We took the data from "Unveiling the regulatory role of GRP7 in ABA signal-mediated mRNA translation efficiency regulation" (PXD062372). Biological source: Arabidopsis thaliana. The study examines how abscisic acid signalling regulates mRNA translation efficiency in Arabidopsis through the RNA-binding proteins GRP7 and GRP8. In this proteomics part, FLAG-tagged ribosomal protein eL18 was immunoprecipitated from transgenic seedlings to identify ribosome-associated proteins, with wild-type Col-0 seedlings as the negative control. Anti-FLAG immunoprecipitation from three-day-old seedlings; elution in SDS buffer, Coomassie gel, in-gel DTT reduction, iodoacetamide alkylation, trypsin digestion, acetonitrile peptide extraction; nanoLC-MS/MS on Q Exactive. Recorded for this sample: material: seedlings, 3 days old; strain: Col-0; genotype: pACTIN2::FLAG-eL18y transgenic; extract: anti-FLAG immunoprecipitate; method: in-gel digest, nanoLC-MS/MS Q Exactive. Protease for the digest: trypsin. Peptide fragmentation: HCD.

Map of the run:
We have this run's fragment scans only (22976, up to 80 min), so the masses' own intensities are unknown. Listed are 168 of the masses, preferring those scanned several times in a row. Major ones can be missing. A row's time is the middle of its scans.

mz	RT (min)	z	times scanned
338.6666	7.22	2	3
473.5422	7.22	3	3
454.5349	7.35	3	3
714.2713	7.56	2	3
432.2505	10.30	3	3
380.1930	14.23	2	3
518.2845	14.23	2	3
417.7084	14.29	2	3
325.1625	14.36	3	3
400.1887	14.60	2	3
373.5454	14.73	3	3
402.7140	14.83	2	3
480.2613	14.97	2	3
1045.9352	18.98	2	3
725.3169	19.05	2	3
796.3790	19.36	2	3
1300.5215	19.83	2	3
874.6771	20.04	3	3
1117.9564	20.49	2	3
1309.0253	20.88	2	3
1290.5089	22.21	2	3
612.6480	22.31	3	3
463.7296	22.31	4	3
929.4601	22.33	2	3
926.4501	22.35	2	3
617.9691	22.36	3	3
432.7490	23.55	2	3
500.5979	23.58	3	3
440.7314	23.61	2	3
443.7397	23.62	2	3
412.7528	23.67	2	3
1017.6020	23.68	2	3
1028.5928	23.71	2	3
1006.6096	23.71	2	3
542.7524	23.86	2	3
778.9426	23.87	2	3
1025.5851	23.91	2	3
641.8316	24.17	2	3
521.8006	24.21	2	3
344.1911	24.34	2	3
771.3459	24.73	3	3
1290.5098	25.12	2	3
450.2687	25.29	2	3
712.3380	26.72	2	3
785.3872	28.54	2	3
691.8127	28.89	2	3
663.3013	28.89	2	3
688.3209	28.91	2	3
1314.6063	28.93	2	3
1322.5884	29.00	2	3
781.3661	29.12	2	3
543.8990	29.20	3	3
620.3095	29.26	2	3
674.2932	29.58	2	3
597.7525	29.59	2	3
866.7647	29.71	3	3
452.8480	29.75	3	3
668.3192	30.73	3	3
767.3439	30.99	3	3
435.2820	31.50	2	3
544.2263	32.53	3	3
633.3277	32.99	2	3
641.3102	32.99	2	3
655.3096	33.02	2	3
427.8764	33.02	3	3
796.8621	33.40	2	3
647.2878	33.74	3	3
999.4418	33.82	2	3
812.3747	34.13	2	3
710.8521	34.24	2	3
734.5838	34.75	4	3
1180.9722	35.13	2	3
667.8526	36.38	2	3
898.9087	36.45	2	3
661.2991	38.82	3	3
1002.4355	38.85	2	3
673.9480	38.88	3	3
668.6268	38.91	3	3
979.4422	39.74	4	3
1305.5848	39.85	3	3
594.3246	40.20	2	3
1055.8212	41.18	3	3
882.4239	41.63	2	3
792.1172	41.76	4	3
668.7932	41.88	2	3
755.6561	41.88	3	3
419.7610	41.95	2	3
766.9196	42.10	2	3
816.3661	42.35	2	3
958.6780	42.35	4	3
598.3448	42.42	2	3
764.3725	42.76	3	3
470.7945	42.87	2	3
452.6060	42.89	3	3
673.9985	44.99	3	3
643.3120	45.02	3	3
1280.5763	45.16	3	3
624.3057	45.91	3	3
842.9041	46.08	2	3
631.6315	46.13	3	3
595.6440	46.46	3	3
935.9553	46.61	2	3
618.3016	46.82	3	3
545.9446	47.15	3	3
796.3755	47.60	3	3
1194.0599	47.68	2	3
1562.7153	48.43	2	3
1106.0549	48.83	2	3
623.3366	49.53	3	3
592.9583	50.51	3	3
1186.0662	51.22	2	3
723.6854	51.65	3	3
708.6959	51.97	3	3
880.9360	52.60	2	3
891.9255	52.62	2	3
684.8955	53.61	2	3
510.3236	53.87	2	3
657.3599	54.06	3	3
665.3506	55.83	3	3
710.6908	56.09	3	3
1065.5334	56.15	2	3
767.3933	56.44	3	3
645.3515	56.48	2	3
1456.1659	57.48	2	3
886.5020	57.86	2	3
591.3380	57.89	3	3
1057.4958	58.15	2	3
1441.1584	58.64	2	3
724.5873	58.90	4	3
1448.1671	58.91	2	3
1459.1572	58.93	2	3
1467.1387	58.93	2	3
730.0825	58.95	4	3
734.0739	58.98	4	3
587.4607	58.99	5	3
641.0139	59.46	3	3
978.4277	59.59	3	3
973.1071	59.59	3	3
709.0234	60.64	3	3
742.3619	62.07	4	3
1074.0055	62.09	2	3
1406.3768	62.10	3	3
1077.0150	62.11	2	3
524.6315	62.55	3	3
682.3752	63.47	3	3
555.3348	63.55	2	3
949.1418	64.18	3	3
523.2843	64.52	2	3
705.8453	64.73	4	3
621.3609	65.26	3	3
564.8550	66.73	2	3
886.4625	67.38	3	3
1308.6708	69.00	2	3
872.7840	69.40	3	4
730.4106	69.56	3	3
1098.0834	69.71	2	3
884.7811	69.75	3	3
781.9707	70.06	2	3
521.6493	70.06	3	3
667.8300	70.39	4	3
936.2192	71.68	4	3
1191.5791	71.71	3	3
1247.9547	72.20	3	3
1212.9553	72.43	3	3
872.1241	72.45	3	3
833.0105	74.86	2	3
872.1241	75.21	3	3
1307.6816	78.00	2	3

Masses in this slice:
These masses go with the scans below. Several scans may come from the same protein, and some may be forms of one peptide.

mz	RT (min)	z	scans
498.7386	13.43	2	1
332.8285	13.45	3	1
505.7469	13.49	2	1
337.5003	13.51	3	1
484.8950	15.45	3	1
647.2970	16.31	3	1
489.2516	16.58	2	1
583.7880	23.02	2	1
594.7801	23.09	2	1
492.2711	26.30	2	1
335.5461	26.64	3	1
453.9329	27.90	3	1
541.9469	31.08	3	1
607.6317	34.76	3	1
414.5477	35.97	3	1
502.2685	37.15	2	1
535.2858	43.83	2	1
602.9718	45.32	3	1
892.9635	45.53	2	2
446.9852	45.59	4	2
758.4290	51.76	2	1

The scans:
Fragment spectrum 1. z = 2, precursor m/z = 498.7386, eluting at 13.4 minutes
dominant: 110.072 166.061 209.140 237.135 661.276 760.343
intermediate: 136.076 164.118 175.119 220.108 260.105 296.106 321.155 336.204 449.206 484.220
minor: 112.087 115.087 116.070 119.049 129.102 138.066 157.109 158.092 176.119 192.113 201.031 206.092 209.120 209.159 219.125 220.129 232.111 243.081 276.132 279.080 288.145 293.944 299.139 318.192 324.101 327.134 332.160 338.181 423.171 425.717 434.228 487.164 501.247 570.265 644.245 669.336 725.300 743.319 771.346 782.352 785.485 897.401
Top candidate: VHVC[Carbamidomethyl]YYR
Est. probability: 99%
Also possible: n/a
Source protein: Small ribosomal subunit protein uS4z (RPS9B, Q9LXG1)
Interpreted peaks: 110.072 is imm(H); 112.087 is imm(R-NH3); 136.076 is imm(Y); 157.109 is y1-H2O; 158.092 is y1-NH3; 175.119 is y1; 209.140 is a2; 219.125 is b2-H2O; 232.111 is internal VC[Carbamidomethyl]-CO; 237.135 is b2; 260.105 is internal VC[Carbamidomethyl]; 296.106 is internal C[Carbamidomethyl]Y-CO; 299.139 is internal YY-CO; 318.192 is b3-H2O; 321.155 is y2-NH3; 324.101 is internal C[Carbamidomethyl]Y; 327.134 is internal YY; 336.204 is b3; 338.181 is y2; 423.171 is internal VC[Carbamidomethyl]Y; 449.206 is y6^2+; 484.220 is y3-NH3; 487.164 is internal C[Carbamidomethyl]YY; 501.247 is y3; 644.245 is y4-NH3; 661.276 is y4; 743.319 is y5-NH3; 760.343 is y5; 897.401 is y6

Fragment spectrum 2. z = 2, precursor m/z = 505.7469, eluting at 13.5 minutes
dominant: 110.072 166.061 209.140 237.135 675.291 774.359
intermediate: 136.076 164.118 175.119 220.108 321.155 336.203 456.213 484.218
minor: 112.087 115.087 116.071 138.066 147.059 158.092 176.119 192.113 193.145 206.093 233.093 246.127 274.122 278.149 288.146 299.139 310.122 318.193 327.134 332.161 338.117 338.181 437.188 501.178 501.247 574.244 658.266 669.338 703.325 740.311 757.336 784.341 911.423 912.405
Compared with scan 1, the neutral mass is about 14.02 Da heavier. Shared peaks include that scan's b2, b3, y1, y2 and y3. Shifted by that mass, divided by the ion's charge: scan 1's y4 to 675.291, y5 to 774.359, y6 to 911.423, y6^2+ to 456.213.
Top candidate: VHVC[Propionamide]YYR
Est. probability: 75%
Also possible: n/a
Source protein: Small ribosomal subunit protein uS4z (RPS9B, Q9LXG1), if the peptide is right
Interpreted peaks: 110.072 is imm(H); 112.087 is imm(R-NH3); 136.076 is imm(Y); 158.092 is y1-NH3; 175.119 is y1; 209.140 is a2; 237.135 is b2; 246.127 is internal VC[Propionamide]-CO; 274.122 is internal VC[Propionamide]; 299.139 is internal YY-CO; 310.122 is internal C[Propionamide]Y-CO; 318.193 is b3-H2O; 321.155 is y2-NH3; 327.134 is internal YY; 336.203 is b3; 338.117 is internal C[Propionamide]Y; 338.181 is y2; 437.188 is internal VC[Propionamide]Y; 456.213 is y6^2+; 484.218 is y3-NH3; 501.178 is internal C[Propionamide]YY; 501.247 is y3; 574.244 is internal HVC[Propionamide]Y; 658.266 is y4-NH3; 675.291 is y4; 757.336 is y5-NH3; 774.359 is y5; 911.423 is y6

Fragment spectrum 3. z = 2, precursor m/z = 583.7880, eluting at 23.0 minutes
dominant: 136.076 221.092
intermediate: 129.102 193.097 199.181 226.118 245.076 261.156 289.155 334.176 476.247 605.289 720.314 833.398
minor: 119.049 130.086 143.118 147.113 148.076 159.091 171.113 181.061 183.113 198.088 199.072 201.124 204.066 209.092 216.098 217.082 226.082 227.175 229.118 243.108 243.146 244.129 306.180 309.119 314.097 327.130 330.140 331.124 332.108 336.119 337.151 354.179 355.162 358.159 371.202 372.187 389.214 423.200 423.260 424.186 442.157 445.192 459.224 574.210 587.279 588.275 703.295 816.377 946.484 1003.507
Top candidate: YGLLDESQNK
Est. probability: 99%
Also possible: n/a
Source protein: Small ribosomal subunit protein uS4z (RPS9B, Q9LXG1)
Interpreted peaks: 129.102 is y1-H2O; 130.086 is y1-NH3; 136.076 is imm(Y); 143.118 is internal GL-CO; 147.113 is y1; 171.113 is internal GL; 193.097 is a2; 198.088 is internal SQ-H2O; 199.072 is internal ES-H2O; 199.181 is internal LL-CO; 201.124 is internal LD-CO; 216.098 is internal SQ; 217.082 is internal ES; 221.092 is b2; 227.175 is internal LL; 229.118 is internal LD; 243.108 is internal QN; 243.146 is y2-H2O; 244.129 is y2-NH3; 245.076 is internal DE; 261.156 is y2; 306.180 is a3; 314.097 is internal DES-H2O; 330.140 is internal SQN; 332.108 is internal DES; 334.176 is b3; 358.159 is internal LDE; 371.202 is y3-H2O; 372.187 is y3-NH3; 389.214 is y3; 445.192 is internal LDES; 459.224 is y4-NH3; 476.247 is y4; 587.279 is y5-H2O; 605.289 is y5; 703.295 is y6-NH3; 720.314 is y6; 816.377 is y7-NH3; 833.398 is y7; 946.484 is y8; 1003.507 is y9

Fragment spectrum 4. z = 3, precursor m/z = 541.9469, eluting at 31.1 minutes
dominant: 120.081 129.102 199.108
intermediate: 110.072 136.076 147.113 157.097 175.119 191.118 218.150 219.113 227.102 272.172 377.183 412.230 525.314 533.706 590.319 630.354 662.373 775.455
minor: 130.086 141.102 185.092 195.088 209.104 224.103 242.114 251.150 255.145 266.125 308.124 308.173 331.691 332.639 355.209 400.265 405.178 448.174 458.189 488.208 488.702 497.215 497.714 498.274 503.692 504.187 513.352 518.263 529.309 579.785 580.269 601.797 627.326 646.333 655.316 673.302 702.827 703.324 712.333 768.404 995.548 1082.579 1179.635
Top candidate: FAPEPSGYLHIGHAK
Est. probability: 99%
Also possible: n/a
Source protein: Glutamate--tRNA ligase, cytoplasmic (At5g26710, O82462)
Interpreted peaks: 110.072 is imm(H); 120.081 is imm(F); 129.102 is y1-H2O; 130.086 is y1-NH3; 136.076 is imm(Y); 147.113 is y1; 157.097 is internal PS-CO; 185.092 is internal PS; 191.118 is a2; 195.088 is internal GH; 199.108 is internal PE-CO; 209.104 is internal HA; 218.150 is y2; 219.113 is b2; 224.103 is internal PSG-H2O; 227.102 is internal PE; 242.114 is internal PSG; 251.150 is internal LH; 266.125 is internal GHA; 308.124 is internal SGY; 308.173 is internal HIG; 331.691 is y6^2+; 355.209 is y3; 405.178 is internal PSGY; 412.230 is y4; 498.274 is y9^2+; 518.263 is internal PSGYL; 525.314 is y5; 590.319 is y11^2+; 646.333 is y12-NH3^2+; 655.316 is internal PSGYLH; 662.373 is y6; 775.455 is y7; 995.548 is y9; 1082.579 is y10; 1179.635 is y11

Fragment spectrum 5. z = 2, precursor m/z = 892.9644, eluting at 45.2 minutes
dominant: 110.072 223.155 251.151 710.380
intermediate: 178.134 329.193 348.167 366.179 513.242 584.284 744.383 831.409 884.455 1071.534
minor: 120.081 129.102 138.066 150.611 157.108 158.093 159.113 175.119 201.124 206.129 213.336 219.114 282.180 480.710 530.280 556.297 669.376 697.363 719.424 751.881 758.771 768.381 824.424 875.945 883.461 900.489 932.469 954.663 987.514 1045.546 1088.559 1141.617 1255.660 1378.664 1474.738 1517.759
Top candidate: HIDFALTSPFGGGRPGR
Est. probability: 99%
Also possible: n/a
Source protein: Small ribosomal subunit protein uS4z (RPS9B, Q9LXG1)
Interpreted peaks: 110.072 is imm(H); 120.081 is imm(F); 157.108 is y1-H2O; 158.093 is y1-NH3; 175.119 is y1; 219.114 is internal FA; 223.155 is a2; 251.151 is b2; 329.193 is y3; 348.167 is b3-H2O; 366.179 is b3; 513.242 is b4; 584.284 is b5; 669.376 is a6; 697.363 is b6; 710.380 is y14^2+; 768.381 is b15-H2O^2+; 824.424 is y16^2+; 883.461 is y9-NH3; 884.455 is parent-NH3^2+; 900.489 is y9; 987.514 is y10; 1071.534 is y11-NH3; 1088.559 is y11; 1255.660 is y13-NH3; 1517.759 is y15-NH3

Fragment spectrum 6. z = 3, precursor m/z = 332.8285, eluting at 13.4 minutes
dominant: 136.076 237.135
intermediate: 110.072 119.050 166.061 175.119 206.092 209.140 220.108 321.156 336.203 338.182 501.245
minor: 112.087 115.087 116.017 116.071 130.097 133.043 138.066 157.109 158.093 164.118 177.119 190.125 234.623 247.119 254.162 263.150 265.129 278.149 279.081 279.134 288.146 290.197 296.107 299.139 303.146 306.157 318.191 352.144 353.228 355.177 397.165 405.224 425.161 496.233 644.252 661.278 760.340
Same neutral mass as scan 1, in a different charge state and at about the same time. The peaks in common include that scan's b2, b3, y1, y2, y3, y4 and y5.
Top candidate: VHVC[Carbamidomethyl]YYR
Est. probability: 99%
Also possible: n/a
Source protein: Small ribosomal subunit protein uS4z (RPS9B, Q9LXG1)
Interpreted peaks: 110.072 is imm(H); 112.087 is imm(R-NH3); 133.043 is imm(C(cam)); 136.076 is imm(Y); 157.109 is y1-H2O; 158.093 is y1-NH3; 175.119 is y1; 209.140 is a2; 237.135 is b2; 318.191 is b3-H2O; 321.156 is y2-NH3; 336.203 is b3; 338.182 is y2; 397.165 is internal HVC[Carbamidomethyl]; 496.233 is b4; 501.245 is y3; 644.252 is y4-NH3; 661.278 is y4; 760.340 is y5

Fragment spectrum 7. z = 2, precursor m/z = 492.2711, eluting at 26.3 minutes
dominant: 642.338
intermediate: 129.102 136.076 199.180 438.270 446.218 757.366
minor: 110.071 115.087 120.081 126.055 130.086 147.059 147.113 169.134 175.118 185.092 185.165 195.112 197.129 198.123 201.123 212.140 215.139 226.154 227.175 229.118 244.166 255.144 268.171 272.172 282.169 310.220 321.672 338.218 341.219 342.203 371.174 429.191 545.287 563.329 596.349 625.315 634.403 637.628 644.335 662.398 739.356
Top candidate: IIDPVC[Propionamide]PR
Est. probability: 90%
Also possible: n/a
Source protein: Glutamate--tRNA ligase, cytoplasmic (At5g26710, O82462)
Interpreted peaks: 169.134 is internal PV-CO; 175.118 is y1; 197.129 is internal PV; 199.180 is a2; 201.123 is internal ID-CO; 227.175 is b2; 229.118 is internal ID; 255.144 is y2-NH3; 272.172 is y2; 321.672 is y5^2+; 342.203 is b3; 371.174 is internal PVC[Propionamide]; 429.191 is y3-NH3; 446.218 is y3; 545.287 is y4; 625.315 is y5-NH3; 642.338 is y5; 739.356 is y6-H2O; 757.366 is y6

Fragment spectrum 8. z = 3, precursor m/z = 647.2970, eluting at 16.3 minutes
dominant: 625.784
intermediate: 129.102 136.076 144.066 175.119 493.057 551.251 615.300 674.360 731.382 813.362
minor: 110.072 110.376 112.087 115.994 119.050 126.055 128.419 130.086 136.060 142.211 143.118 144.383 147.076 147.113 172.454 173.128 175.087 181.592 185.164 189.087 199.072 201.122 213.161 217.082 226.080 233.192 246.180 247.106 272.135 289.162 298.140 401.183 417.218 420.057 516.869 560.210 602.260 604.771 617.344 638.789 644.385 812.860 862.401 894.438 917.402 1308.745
Top candidate: DTVNDRTDEYGGSLQNR
Est. probability: 99%
Also possible: n/a
Source protein: 12-oxophytodienoate reductase 1 (OPR1, Q8LAH7)
Interpreted peaks: 112.087 is imm(R-NH3); 136.076 is imm(Y); 175.119 is y1; 189.087 is a2; 199.072 is b2-H2O; 217.082 is b2; 272.135 is y2-NH3; 289.162 is y2; 298.140 is b3-H2O; 417.218 is y3; 617.344 is y5; 674.360 is y6; 731.382 is y7; 812.860 is y14^2+; 862.401 is y15^2+; 894.438 is y8; 917.402 is b8

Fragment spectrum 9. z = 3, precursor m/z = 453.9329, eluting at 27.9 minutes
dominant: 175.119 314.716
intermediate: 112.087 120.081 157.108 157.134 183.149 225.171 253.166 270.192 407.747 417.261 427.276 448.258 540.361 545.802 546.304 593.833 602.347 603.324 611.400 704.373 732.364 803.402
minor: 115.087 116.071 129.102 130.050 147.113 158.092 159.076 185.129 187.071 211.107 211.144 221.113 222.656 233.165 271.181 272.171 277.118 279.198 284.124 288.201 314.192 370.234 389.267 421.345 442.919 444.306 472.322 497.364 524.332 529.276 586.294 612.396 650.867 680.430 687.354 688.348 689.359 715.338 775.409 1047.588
Top candidate: RIFEGEALLRR
Est. probability: 99%
Also possible: n/a
Source protein: Small ribosomal subunit protein uS4z (RPS9B, Q9LXG1) (or a close relative)
Interpreted peaks: 112.087 is imm(R-NH3); 120.081 is imm(F); 157.108 is y1-H2O; 157.134 is internal AL-CO; 158.092 is y1-NH3; 159.076 is internal EG-CO; 175.119 is y1; 185.129 is internal AL; 187.071 is internal EG; 222.656 is y3^2+; 253.166 is b2-NH3; 270.192 is b2; 277.118 is internal FE; 279.198 is y4^2+; 314.192 is y2-NH3; 314.716 is y5^2+; 370.234 is y6-H2O^2+; 389.267 is a3; 407.747 is y7^2+; 417.261 is b3; 427.276 is y3-NH3; 444.306 is y3; 448.258 is parent-NH3^3+; 529.276 is b4-NH3; 540.361 is y4-NH3; 545.802 is y9^2+; 546.304 is b4; 586.294 is b5-NH3; 593.833 is y10-NH3^2+; 602.347 is y10^2+; 603.324 is b5; 611.400 is y5-NH3; 704.373 is a6; 715.338 is b6-NH3; 732.364 is b6; 775.409 is a7; 803.402 is b7

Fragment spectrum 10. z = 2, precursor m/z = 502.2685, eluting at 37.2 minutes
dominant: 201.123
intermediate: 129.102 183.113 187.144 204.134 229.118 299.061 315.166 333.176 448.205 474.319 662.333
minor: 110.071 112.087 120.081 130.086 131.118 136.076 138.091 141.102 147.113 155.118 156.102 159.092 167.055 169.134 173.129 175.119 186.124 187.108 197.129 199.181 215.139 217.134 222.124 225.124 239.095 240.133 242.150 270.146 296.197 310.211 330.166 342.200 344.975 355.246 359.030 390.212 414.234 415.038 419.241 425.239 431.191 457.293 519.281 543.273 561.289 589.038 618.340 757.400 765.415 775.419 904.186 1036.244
Top candidate: DLLTLDE[Carbamidomethyl]K
Est. probability: 70%
Also possible: DLLTLDEK[Carbamidomethyl] (5%)
Source protein: Small ribosomal subunit protein uS4z (RPS9B, Q9LXG1), if the peptide is right
Interpreted peaks for the first candidate: 129.102 is y1-H2O; 130.086 is y1-NH3; 147.113 is y1; 187.144 is internal LT-CO; 197.129 is internal LT-H2O; 201.123 is a2; 215.139 is internal LT; 229.118 is b2; 315.166 is y2-H2O; 330.166 is internal TLD; 333.176 is y2; 342.200 is b3; 425.239 is b4-H2O; 448.205 is y3; 543.273 is y4-H2O; 561.289 is y4; 662.333 is y5; 757.400 is y6-H2O; 775.419 is y6

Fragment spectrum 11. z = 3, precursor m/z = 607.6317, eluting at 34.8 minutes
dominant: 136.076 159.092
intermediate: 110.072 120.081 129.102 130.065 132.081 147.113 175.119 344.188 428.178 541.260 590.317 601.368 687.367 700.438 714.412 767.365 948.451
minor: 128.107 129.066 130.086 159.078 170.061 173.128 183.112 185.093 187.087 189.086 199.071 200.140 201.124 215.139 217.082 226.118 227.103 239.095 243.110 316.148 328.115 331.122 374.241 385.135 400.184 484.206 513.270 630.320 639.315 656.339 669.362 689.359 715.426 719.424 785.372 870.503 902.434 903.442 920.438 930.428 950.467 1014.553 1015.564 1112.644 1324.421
Top candidate: ELEREQYWPSENLK
Est. probability: 90%
Also possible: n/a
Source protein: GDP-mannose 3,5-epimerase (At5g28840, Q93VR3)
Interpreted peaks: 129.102 is y1-H2O; 130.086 is y1-NH3; 136.076 is imm(Y); 147.113 is y1; 159.092 is imm(W); 185.093 is internal PS; 189.086 is internal SE-CO; 199.071 is internal SE-H2O; 215.139 is a2; 217.082 is internal SE; 344.188 is y6^2+; 374.241 is y3; 428.178 is internal PSEN; 541.260 is internal PSENL; 590.317 is y5; 639.315 is b5-H2O; 669.362 is y6-H2O; 687.367 is y6; 767.365 is b6-H2O; 785.372 is b6; 930.428 is b7-H2O; 948.451 is b7
Probable co-eluting peptide: VTDAQVEIAIR, charge 2, m/z 607.84; its peaks: 175.119 is y1; 201.124 is b2; 316.148 is b3; 601.368 is y5; 700.438 is y6; 1014.553 is y9

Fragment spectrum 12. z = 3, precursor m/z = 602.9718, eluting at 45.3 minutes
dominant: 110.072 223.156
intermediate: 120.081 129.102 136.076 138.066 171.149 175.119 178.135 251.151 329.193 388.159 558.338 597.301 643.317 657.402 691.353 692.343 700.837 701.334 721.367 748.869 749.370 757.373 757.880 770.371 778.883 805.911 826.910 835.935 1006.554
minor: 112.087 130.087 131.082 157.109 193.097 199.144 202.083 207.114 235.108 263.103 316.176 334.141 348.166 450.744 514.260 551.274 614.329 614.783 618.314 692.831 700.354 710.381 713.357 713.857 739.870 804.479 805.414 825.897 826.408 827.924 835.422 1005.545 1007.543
Top candidate: HIDFALTSPFGGGRPGR plus a sodium ion in place of a proton (+21.982 Da), site not determined
Est. probability: 40%
Also possible: n/a
Source protein: Small ribosomal subunit protein uS4z (RPS9B, Q9LXG1), if the peptide is right
Interpreted peaks: 110.072 is imm(H); 112.087 is imm(R-NH3); 120.081 is imm(F); 157.109 is y1-H2O; 175.119 is y1; 223.156 is a2; 251.151 is b2; 329.193 is y3; 388.159 is b3; 450.744 is y9^2+; 597.301 is parent-NH3^3+; 701.334 is b6-H2O; 710.381 is y14^2+; 739.870 is b14^2+; 770.371 is y15-NH3^2+; 778.883 is y15^2+; 826.408 is y16-H2O^2+; 826.910 is y16-NH3^2+; 835.422 is y16^2+

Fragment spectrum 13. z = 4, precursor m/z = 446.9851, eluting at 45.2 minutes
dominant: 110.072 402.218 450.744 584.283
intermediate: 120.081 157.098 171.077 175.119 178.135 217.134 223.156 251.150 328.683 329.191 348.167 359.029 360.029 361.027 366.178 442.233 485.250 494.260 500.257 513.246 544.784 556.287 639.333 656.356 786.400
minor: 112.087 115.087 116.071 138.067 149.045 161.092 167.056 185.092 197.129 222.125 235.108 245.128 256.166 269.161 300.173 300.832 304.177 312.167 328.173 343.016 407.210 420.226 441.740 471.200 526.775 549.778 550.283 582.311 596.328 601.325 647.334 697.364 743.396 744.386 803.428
The same neutral mass as scan 5, in a different charge state and at about the same time. Recurring here: that scan's b2, b3, b4, b5, b6, y1 and y3.
Top candidate: HIDFALTSPFGGGRPGR
Est. probability: 99%
Also possible: n/a
Source protein: Small ribosomal subunit protein uS4z (RPS9B, Q9LXG1)
Interpreted peaks: 110.072 is imm(H); 112.087 is imm(R-NH3); 120.081 is imm(F); 157.098 is internal SP-CO; 175.119 is y1; 185.092 is internal SP; 217.134 is internal PF-CO; 223.156 is a2; 245.128 is internal PF; 251.150 is b2; 300.173 is y6^2+; 300.832 is y9^3+; 312.167 is y3-NH3; 328.173 is internal GGGR; 328.683 is y7^2+; 329.191 is y3; 348.167 is b3-H2O; 366.178 is b3; 402.218 is y8^2+; 442.233 is y9-NH3^2+; 450.744 is y9^2+; 485.250 is y10-H2O^2+; 494.260 is y10^2+; 513.246 is b4; 544.784 is y11^2+; 556.287 is b10-H2O^2+; 582.311 is y6-NH3; 584.283 is b5; 601.325 is y12^2+; 639.333 is y7-NH3; 656.356 is y7; 697.364 is b6; 786.400 is y8-NH3; 803.428 is y8

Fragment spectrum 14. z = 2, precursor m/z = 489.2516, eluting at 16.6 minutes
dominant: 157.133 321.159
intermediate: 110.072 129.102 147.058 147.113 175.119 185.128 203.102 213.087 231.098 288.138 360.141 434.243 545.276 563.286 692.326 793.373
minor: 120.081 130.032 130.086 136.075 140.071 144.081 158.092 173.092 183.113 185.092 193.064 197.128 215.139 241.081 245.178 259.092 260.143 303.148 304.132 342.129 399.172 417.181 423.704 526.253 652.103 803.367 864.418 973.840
Top candidate: LATEELC[Propionamide]K
Est. probability: 90%
Also possible: n/a
Source protein: GDP-mannose 3,5-epimerase (At5g28840, Q93VR3)
Interpreted peaks: 129.102 is y1-H2O; 130.086 is y1-NH3; 147.113 is y1; 157.133 is a2; 173.092 is internal AT; 185.128 is b2; 203.102 is internal TE-CO; 213.087 is internal TE-H2O; 231.098 is internal TE; 241.081 is internal EE-H2O; 259.092 is internal EE; 260.143 is internal LC[Propionamide]-CO; 288.138 is internal LC[Propionamide]; 303.148 is y2-H2O; 304.132 is y2-NH3; 321.159 is y2; 342.129 is internal TEE-H2O; 360.141 is internal TEE; 399.172 is internal ELC[Propionamide]-H2O; 417.181 is internal ELC[Propionamide]; 423.704 is y7-H2O^2+; 434.243 is y3; 526.253 is b5-H2O; 545.276 is y4-H2O; 563.286 is y4; 692.326 is y5; 793.373 is y6; 864.418 is y7

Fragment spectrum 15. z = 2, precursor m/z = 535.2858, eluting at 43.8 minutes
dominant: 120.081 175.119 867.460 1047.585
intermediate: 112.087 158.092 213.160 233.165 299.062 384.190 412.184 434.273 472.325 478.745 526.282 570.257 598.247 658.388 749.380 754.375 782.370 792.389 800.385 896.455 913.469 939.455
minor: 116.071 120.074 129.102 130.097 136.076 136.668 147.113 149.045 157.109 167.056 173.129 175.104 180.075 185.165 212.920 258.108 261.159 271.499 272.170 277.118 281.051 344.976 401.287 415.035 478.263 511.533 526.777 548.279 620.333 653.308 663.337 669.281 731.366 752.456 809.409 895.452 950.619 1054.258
Top candidate: IFEGEALLR with a sodium ion in place of a proton (+21.982 Da) (unlocalised)
Est. probability: 90%
Also possible: n/a
Source protein: Small ribosomal subunit protein uS4z (RPS9B, Q9LXG1) (or a close relative)
Interpreted peaks: 112.087 is imm(R-NH3); 120.081 is imm(F); 157.109 is y1-H2O; 158.092 is y1-NH3; 175.119 is y1; 233.165 is a2; 258.108 is internal GEA; 261.159 is b2; 384.190 is a3; 401.287 is y3; 412.184 is b3; 472.325 is y4; 478.745 is y8^2+; 526.282 is parent-H2O^2+; 526.777 is parent-NH3^2+; 570.257 is a5; 598.247 is b5; 658.388 is y6; 669.281 is b6; 754.375 is a7; 782.370 is b7; 792.389 is y7-NH3; 809.409 is y7; 867.460 is a8; 895.452 is b8; 939.455 is y8-NH3

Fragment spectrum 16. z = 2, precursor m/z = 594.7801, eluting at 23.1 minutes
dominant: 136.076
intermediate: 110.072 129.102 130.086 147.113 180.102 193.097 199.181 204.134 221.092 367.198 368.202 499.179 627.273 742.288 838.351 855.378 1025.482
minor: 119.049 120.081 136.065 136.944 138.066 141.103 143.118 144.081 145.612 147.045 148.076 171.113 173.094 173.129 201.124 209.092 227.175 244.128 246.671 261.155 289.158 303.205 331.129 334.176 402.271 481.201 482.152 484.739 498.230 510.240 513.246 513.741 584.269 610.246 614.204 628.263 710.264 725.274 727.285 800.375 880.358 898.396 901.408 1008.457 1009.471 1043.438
Against scan 3, the neutral mass is about 21.98 Da heavier. Recurring here: that scan's b2, b3, y1 and y2. Shifted by that mass: scan 3's y5 to 627.273, y6 to 742.288, y7 to 855.378, y9 to 1025.482.
Top candidate: YGLLDESQNK with a sodium ion in place of a proton (+21.982 Da); the site is not settled
Est. probability: 90%
Also possible: n/a
Source protein: Small ribosomal subunit protein uS4z (RPS9B, Q9LXG1)
Interpreted peaks: 129.102 is y1-H2O; 130.086 is y1-NH3; 136.076 is imm(Y); 143.118 is internal GL-CO; 147.113 is y1; 171.113 is internal GL; 193.097 is a2; 199.181 is internal LL-CO; 221.092 is b2; 227.175 is internal LL; 244.128 is y2-NH3; 261.155 is y2; 334.176 is b3; 482.152 is internal DE[Cation:Na]SQ; 484.739 is y8^2+; 513.246 is y9^2+; 610.246 is y5-NH3; 627.273 is y5; 725.274 is y6-NH3; 742.288 is y6; 838.351 is y7-NH3; 855.378 is y7; 1008.457 is y9-NH3; 1025.482 is y9

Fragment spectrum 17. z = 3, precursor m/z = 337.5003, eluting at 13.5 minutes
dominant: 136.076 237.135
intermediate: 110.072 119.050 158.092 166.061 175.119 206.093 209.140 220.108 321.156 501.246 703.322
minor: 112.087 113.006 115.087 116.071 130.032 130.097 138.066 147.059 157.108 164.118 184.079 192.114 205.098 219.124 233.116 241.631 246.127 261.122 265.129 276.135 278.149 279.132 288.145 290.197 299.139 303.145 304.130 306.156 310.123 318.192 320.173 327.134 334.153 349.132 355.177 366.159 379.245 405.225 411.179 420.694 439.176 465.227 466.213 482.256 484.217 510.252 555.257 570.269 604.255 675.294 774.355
Relative to scan 6, this peptide measures about 14.02 Da heavier. The peaks in common include that scan's b2, y1 and y3. Moved by the same mass: scan 6's b4 to 510.252, y4 to 675.294, y5 to 774.355.
Top candidate: VHVC[Propionamide]YYR
Est. probability: 70%
Also possible: n/a
Source protein: Small ribosomal subunit protein uS4z (RPS9B, Q9LXG1), if the peptide is right
Interpreted peaks: 110.072 is imm(H); 112.087 is imm(R-NH3); 136.076 is imm(Y); 157.108 is y1-H2O; 158.092 is y1-NH3; 175.119 is y1; 209.140 is a2; 219.124 is b2-H2O; 237.135 is b2; 299.139 is internal YY-CO; 318.192 is b3-H2O; 320.173 is y2-H2O; 321.156 is y2-NH3; 327.134 is internal YY; 411.179 is internal HVC[Propionamide]; 482.256 is a4; 484.217 is y3-NH3; 501.246 is y3; 510.252 is b4; 675.294 is y4; 774.355 is y5

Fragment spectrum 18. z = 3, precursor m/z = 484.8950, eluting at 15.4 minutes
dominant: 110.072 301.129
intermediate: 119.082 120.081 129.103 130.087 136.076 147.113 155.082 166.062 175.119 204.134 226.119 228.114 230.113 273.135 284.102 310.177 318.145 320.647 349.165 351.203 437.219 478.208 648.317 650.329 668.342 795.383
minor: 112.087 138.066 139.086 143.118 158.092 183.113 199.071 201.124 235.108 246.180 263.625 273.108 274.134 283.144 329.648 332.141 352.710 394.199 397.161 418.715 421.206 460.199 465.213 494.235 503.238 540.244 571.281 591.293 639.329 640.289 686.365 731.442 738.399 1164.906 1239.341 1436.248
Top candidate: HYNKDFGIEC[Propionamide]R
Est. probability: 90%
Also possible: n/a
Source protein: GDP-mannose 3,5-epimerase (At5g28840, Q93VR3)
Interpreted peaks: 110.072 is imm(H); 112.087 is imm(R-NH3); 120.081 is imm(F); 136.076 is imm(Y); 158.092 is y1-NH3; 175.119 is y1; 263.625 is b4-NH3^2+; 273.135 is a2; 301.129 is b2; 320.647 is b5-H2O^2+; 329.648 is b5^2+; 332.141 is y2-NH3; 349.165 is y2; 397.161 is b3-H2O; 460.199 is y3-H2O; 478.208 is y3; 591.293 is y4; 640.289 is b5-H2O; 648.317 is y5; 795.383 is y6

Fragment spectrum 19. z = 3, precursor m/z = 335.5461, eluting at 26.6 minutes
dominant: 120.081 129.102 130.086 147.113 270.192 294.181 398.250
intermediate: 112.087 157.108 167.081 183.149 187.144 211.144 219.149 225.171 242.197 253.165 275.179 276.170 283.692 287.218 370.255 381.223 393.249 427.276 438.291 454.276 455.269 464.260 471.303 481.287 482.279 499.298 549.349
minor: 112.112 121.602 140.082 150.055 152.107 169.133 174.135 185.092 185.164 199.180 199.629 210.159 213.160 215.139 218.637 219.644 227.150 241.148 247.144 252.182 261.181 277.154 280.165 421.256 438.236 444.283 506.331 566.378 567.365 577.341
Top candidate: RLQTIVFK
Est. probability: 99%
Also possible: n/a
Source protein: Small ribosomal subunit protein uS4z (RPS9B, Q9LXG1) (or a close relative)
Interpreted peaks: 112.087 is imm(R-NH3); 120.081 is imm(F); 129.102 is y1-H2O; 130.086 is y1-NH3; 147.113 is y1; 185.164 is internal IV-CO; 187.144 is internal TI-CO; 199.629 is b3^2+; 213.160 is internal IV; 215.139 is internal TI; 219.149 is internal VF-CO; 241.148 is b4-H2O^2+; 242.197 is a2; 247.144 is internal VF; 252.182 is b2-H2O; 253.165 is b2-NH3; 270.192 is b2; 276.170 is y2-H2O; 277.154 is y2-NH3; 294.181 is y2; 370.255 is a3; 381.223 is b3-NH3; 393.249 is y3; 398.250 is b3; 471.303 is a4; 481.287 is b4-H2O; 499.298 is b4; 506.331 is y4

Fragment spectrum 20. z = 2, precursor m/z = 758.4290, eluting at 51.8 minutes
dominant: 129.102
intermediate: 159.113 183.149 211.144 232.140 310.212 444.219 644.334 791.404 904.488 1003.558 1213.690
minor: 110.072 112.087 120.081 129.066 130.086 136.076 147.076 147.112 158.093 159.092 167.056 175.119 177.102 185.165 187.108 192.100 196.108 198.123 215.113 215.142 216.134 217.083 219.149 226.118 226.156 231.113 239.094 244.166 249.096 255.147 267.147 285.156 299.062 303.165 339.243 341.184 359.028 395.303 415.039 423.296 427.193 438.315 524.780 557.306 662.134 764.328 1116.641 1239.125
Top candidate: SSKPIVLFSIPDGR
Est. probability: 95%
Also possible: n/a
Source protein: Glutamate--tRNA ligase, cytoplasmic (At5g26710, O82462)
Interpreted peaks: 112.087 is imm(R-NH3); 120.081 is imm(F); 147.076 is a2; 158.093 is y1-NH3; 175.119 is y1; 183.149 is internal PI-CO; 198.123 is internal SK-H2O; 211.144 is internal PI; 215.113 is y2-NH3; 216.134 is internal SK; 226.156 is internal KP; 232.140 is y2; 285.156 is b3-H2O; 303.165 is b3; 310.212 is internal PIV; 423.296 is internal PIVL; 427.193 is y4-NH3; 444.219 is y4; 557.306 is y5; 644.334 is y6; 791.404 is y7; 904.488 is y8; 1003.558 is y9; 1116.641 is y10; 1213.690 is y11

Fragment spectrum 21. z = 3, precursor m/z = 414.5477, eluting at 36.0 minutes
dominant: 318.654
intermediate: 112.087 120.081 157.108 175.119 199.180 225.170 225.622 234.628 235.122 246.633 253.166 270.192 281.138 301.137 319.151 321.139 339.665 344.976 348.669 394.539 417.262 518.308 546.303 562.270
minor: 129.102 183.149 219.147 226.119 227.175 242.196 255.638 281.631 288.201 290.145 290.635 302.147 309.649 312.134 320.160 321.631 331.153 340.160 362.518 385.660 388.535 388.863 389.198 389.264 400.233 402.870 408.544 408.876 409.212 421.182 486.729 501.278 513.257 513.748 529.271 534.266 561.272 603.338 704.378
Against scan 9, this peptide measures about 118.16 Da lighter. Shared peaks include that scan's b2, b3, b4 and y1. Shifted by that mass, divided by the ion's charge: scan 9's y7^2+ to 348.669 (y6^2+ here), y9^2+ to 486.729 (y8^2+ here).
Top candidate: RIFEGEALLR with a calcium ion in place of two protons (+37.947 Da) (unlocalised)
Est. probability: 90%
Also possible: n/a
Source protein: Small ribosomal subunit protein uS4z (RPS9B, Q9LXG1) (or a close relative)
Interpreted peaks: 112.087 is imm(R-NH3); 120.081 is imm(F); 157.108 is y1-H2O; 175.119 is y1; 242.196 is a2; 253.166 is b2-NH3; 270.192 is b2; 288.201 is y2; 320.160 is y5^2+; 339.665 is y6-H2O^2+; 340.160 is y6-NH3^2+; 348.669 is y6^2+; 385.660 is b6^2+; 389.264 is a3; 400.233 is b3-NH3; 408.544 is parent-H2O^3+; 408.876 is parent-NH3^3+; 409.212 is parent-NH3^3+ iso1; 417.262 is b3; 421.182 is b7^2+; 486.729 is y8^2+; 518.308 is a4; 529.271 is b4-NH3; 534.266 is b9^2+; 546.303 is b4

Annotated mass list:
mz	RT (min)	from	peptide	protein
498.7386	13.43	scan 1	VHVC[Carbamidomethyl]YYR	RPS9B
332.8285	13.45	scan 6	VHVC[Carbamidomethyl]YYR	RPS9B
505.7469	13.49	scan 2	VHVC[Propionamide]YYR (uncertain)	RPS9B, if the peptide is right
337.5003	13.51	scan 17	VHVC[Propionamide]YYR (uncertain)	RPS9B, if the peptide is right
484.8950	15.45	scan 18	HYNKDFGIEC[Propionamide]R	At5g28840
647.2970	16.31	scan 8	DTVNDRTDEYGGSLQNR	OPR1
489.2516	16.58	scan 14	LATEELC[Propionamide]K	At5g28840
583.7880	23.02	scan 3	YGLLDESQNK	RPS9B
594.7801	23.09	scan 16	YGLLDESQNK with a sodium ion in place of a proton (+21.982 Da); the site is not settled	RPS9B
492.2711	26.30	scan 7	IIDPVC[Propionamide]PR	At5g26710
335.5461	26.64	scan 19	RLQTIVFK	RPS9B (or a close relative)
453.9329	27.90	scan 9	RIFEGEALLRR	RPS9B (or a close relative)
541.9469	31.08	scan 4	FAPEPSGYLHIGHAK	At5g26710
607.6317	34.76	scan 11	ELEREQYWPSENLK	At5g28840
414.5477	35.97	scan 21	RIFEGEALLR plus a calcium ion in place of two protons (+37.947 Da), site not determined	RPS9B (or a close relative)
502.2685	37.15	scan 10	DLLTLDE[Carbamidomethyl]K (uncertain)	RPS9B, if the peptide is right
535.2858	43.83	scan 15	IFEGEALLR and a sodium ion in place of a proton (+21.982 Da), position not fixed by the fragments	RPS9B (or a close relative)
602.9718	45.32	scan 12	HIDFALTSPFGGGRPGR + a sodium ion in place of a proton (+21.982 Da) (site open) (only a guess)	RPS9B, if the peptide is right
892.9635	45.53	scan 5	HIDFALTSPFGGGRPGR	RPS9B
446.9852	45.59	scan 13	HIDFALTSPFGGGRPGR	RPS9B
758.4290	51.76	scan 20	SSKPIVLFSIPDGR	At5g26710

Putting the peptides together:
- Scans 1, 3, 5, 6, 9, 13, 15, 16, 19 and 21: 7 peptides of Small ribosomal subunit protein uS4z (RPS9B, Q9LXG1). These scans cover residues 2-8, 71-81, 85-94, 110-117 and 157-173 of its 198 residues. 4 of the peptides could also come from a close relative. Scans 2, 10, 12 and 17 may belong here too.
- Scans 4, 7 and 20: 3 peptides of Glutamate--tRNA ligase, cytoplasmic (At5g26710, O82462). These scans cover residues 218-232, 515-522 and 703-716 of its 719 residues.
- Scans 11, 14 and 18: 3 peptides of GDP-mannose 3,5-epimerase (At5g28840, Q93VR3). These scans cover residues 16-29 and 179-197 of its 377 residues.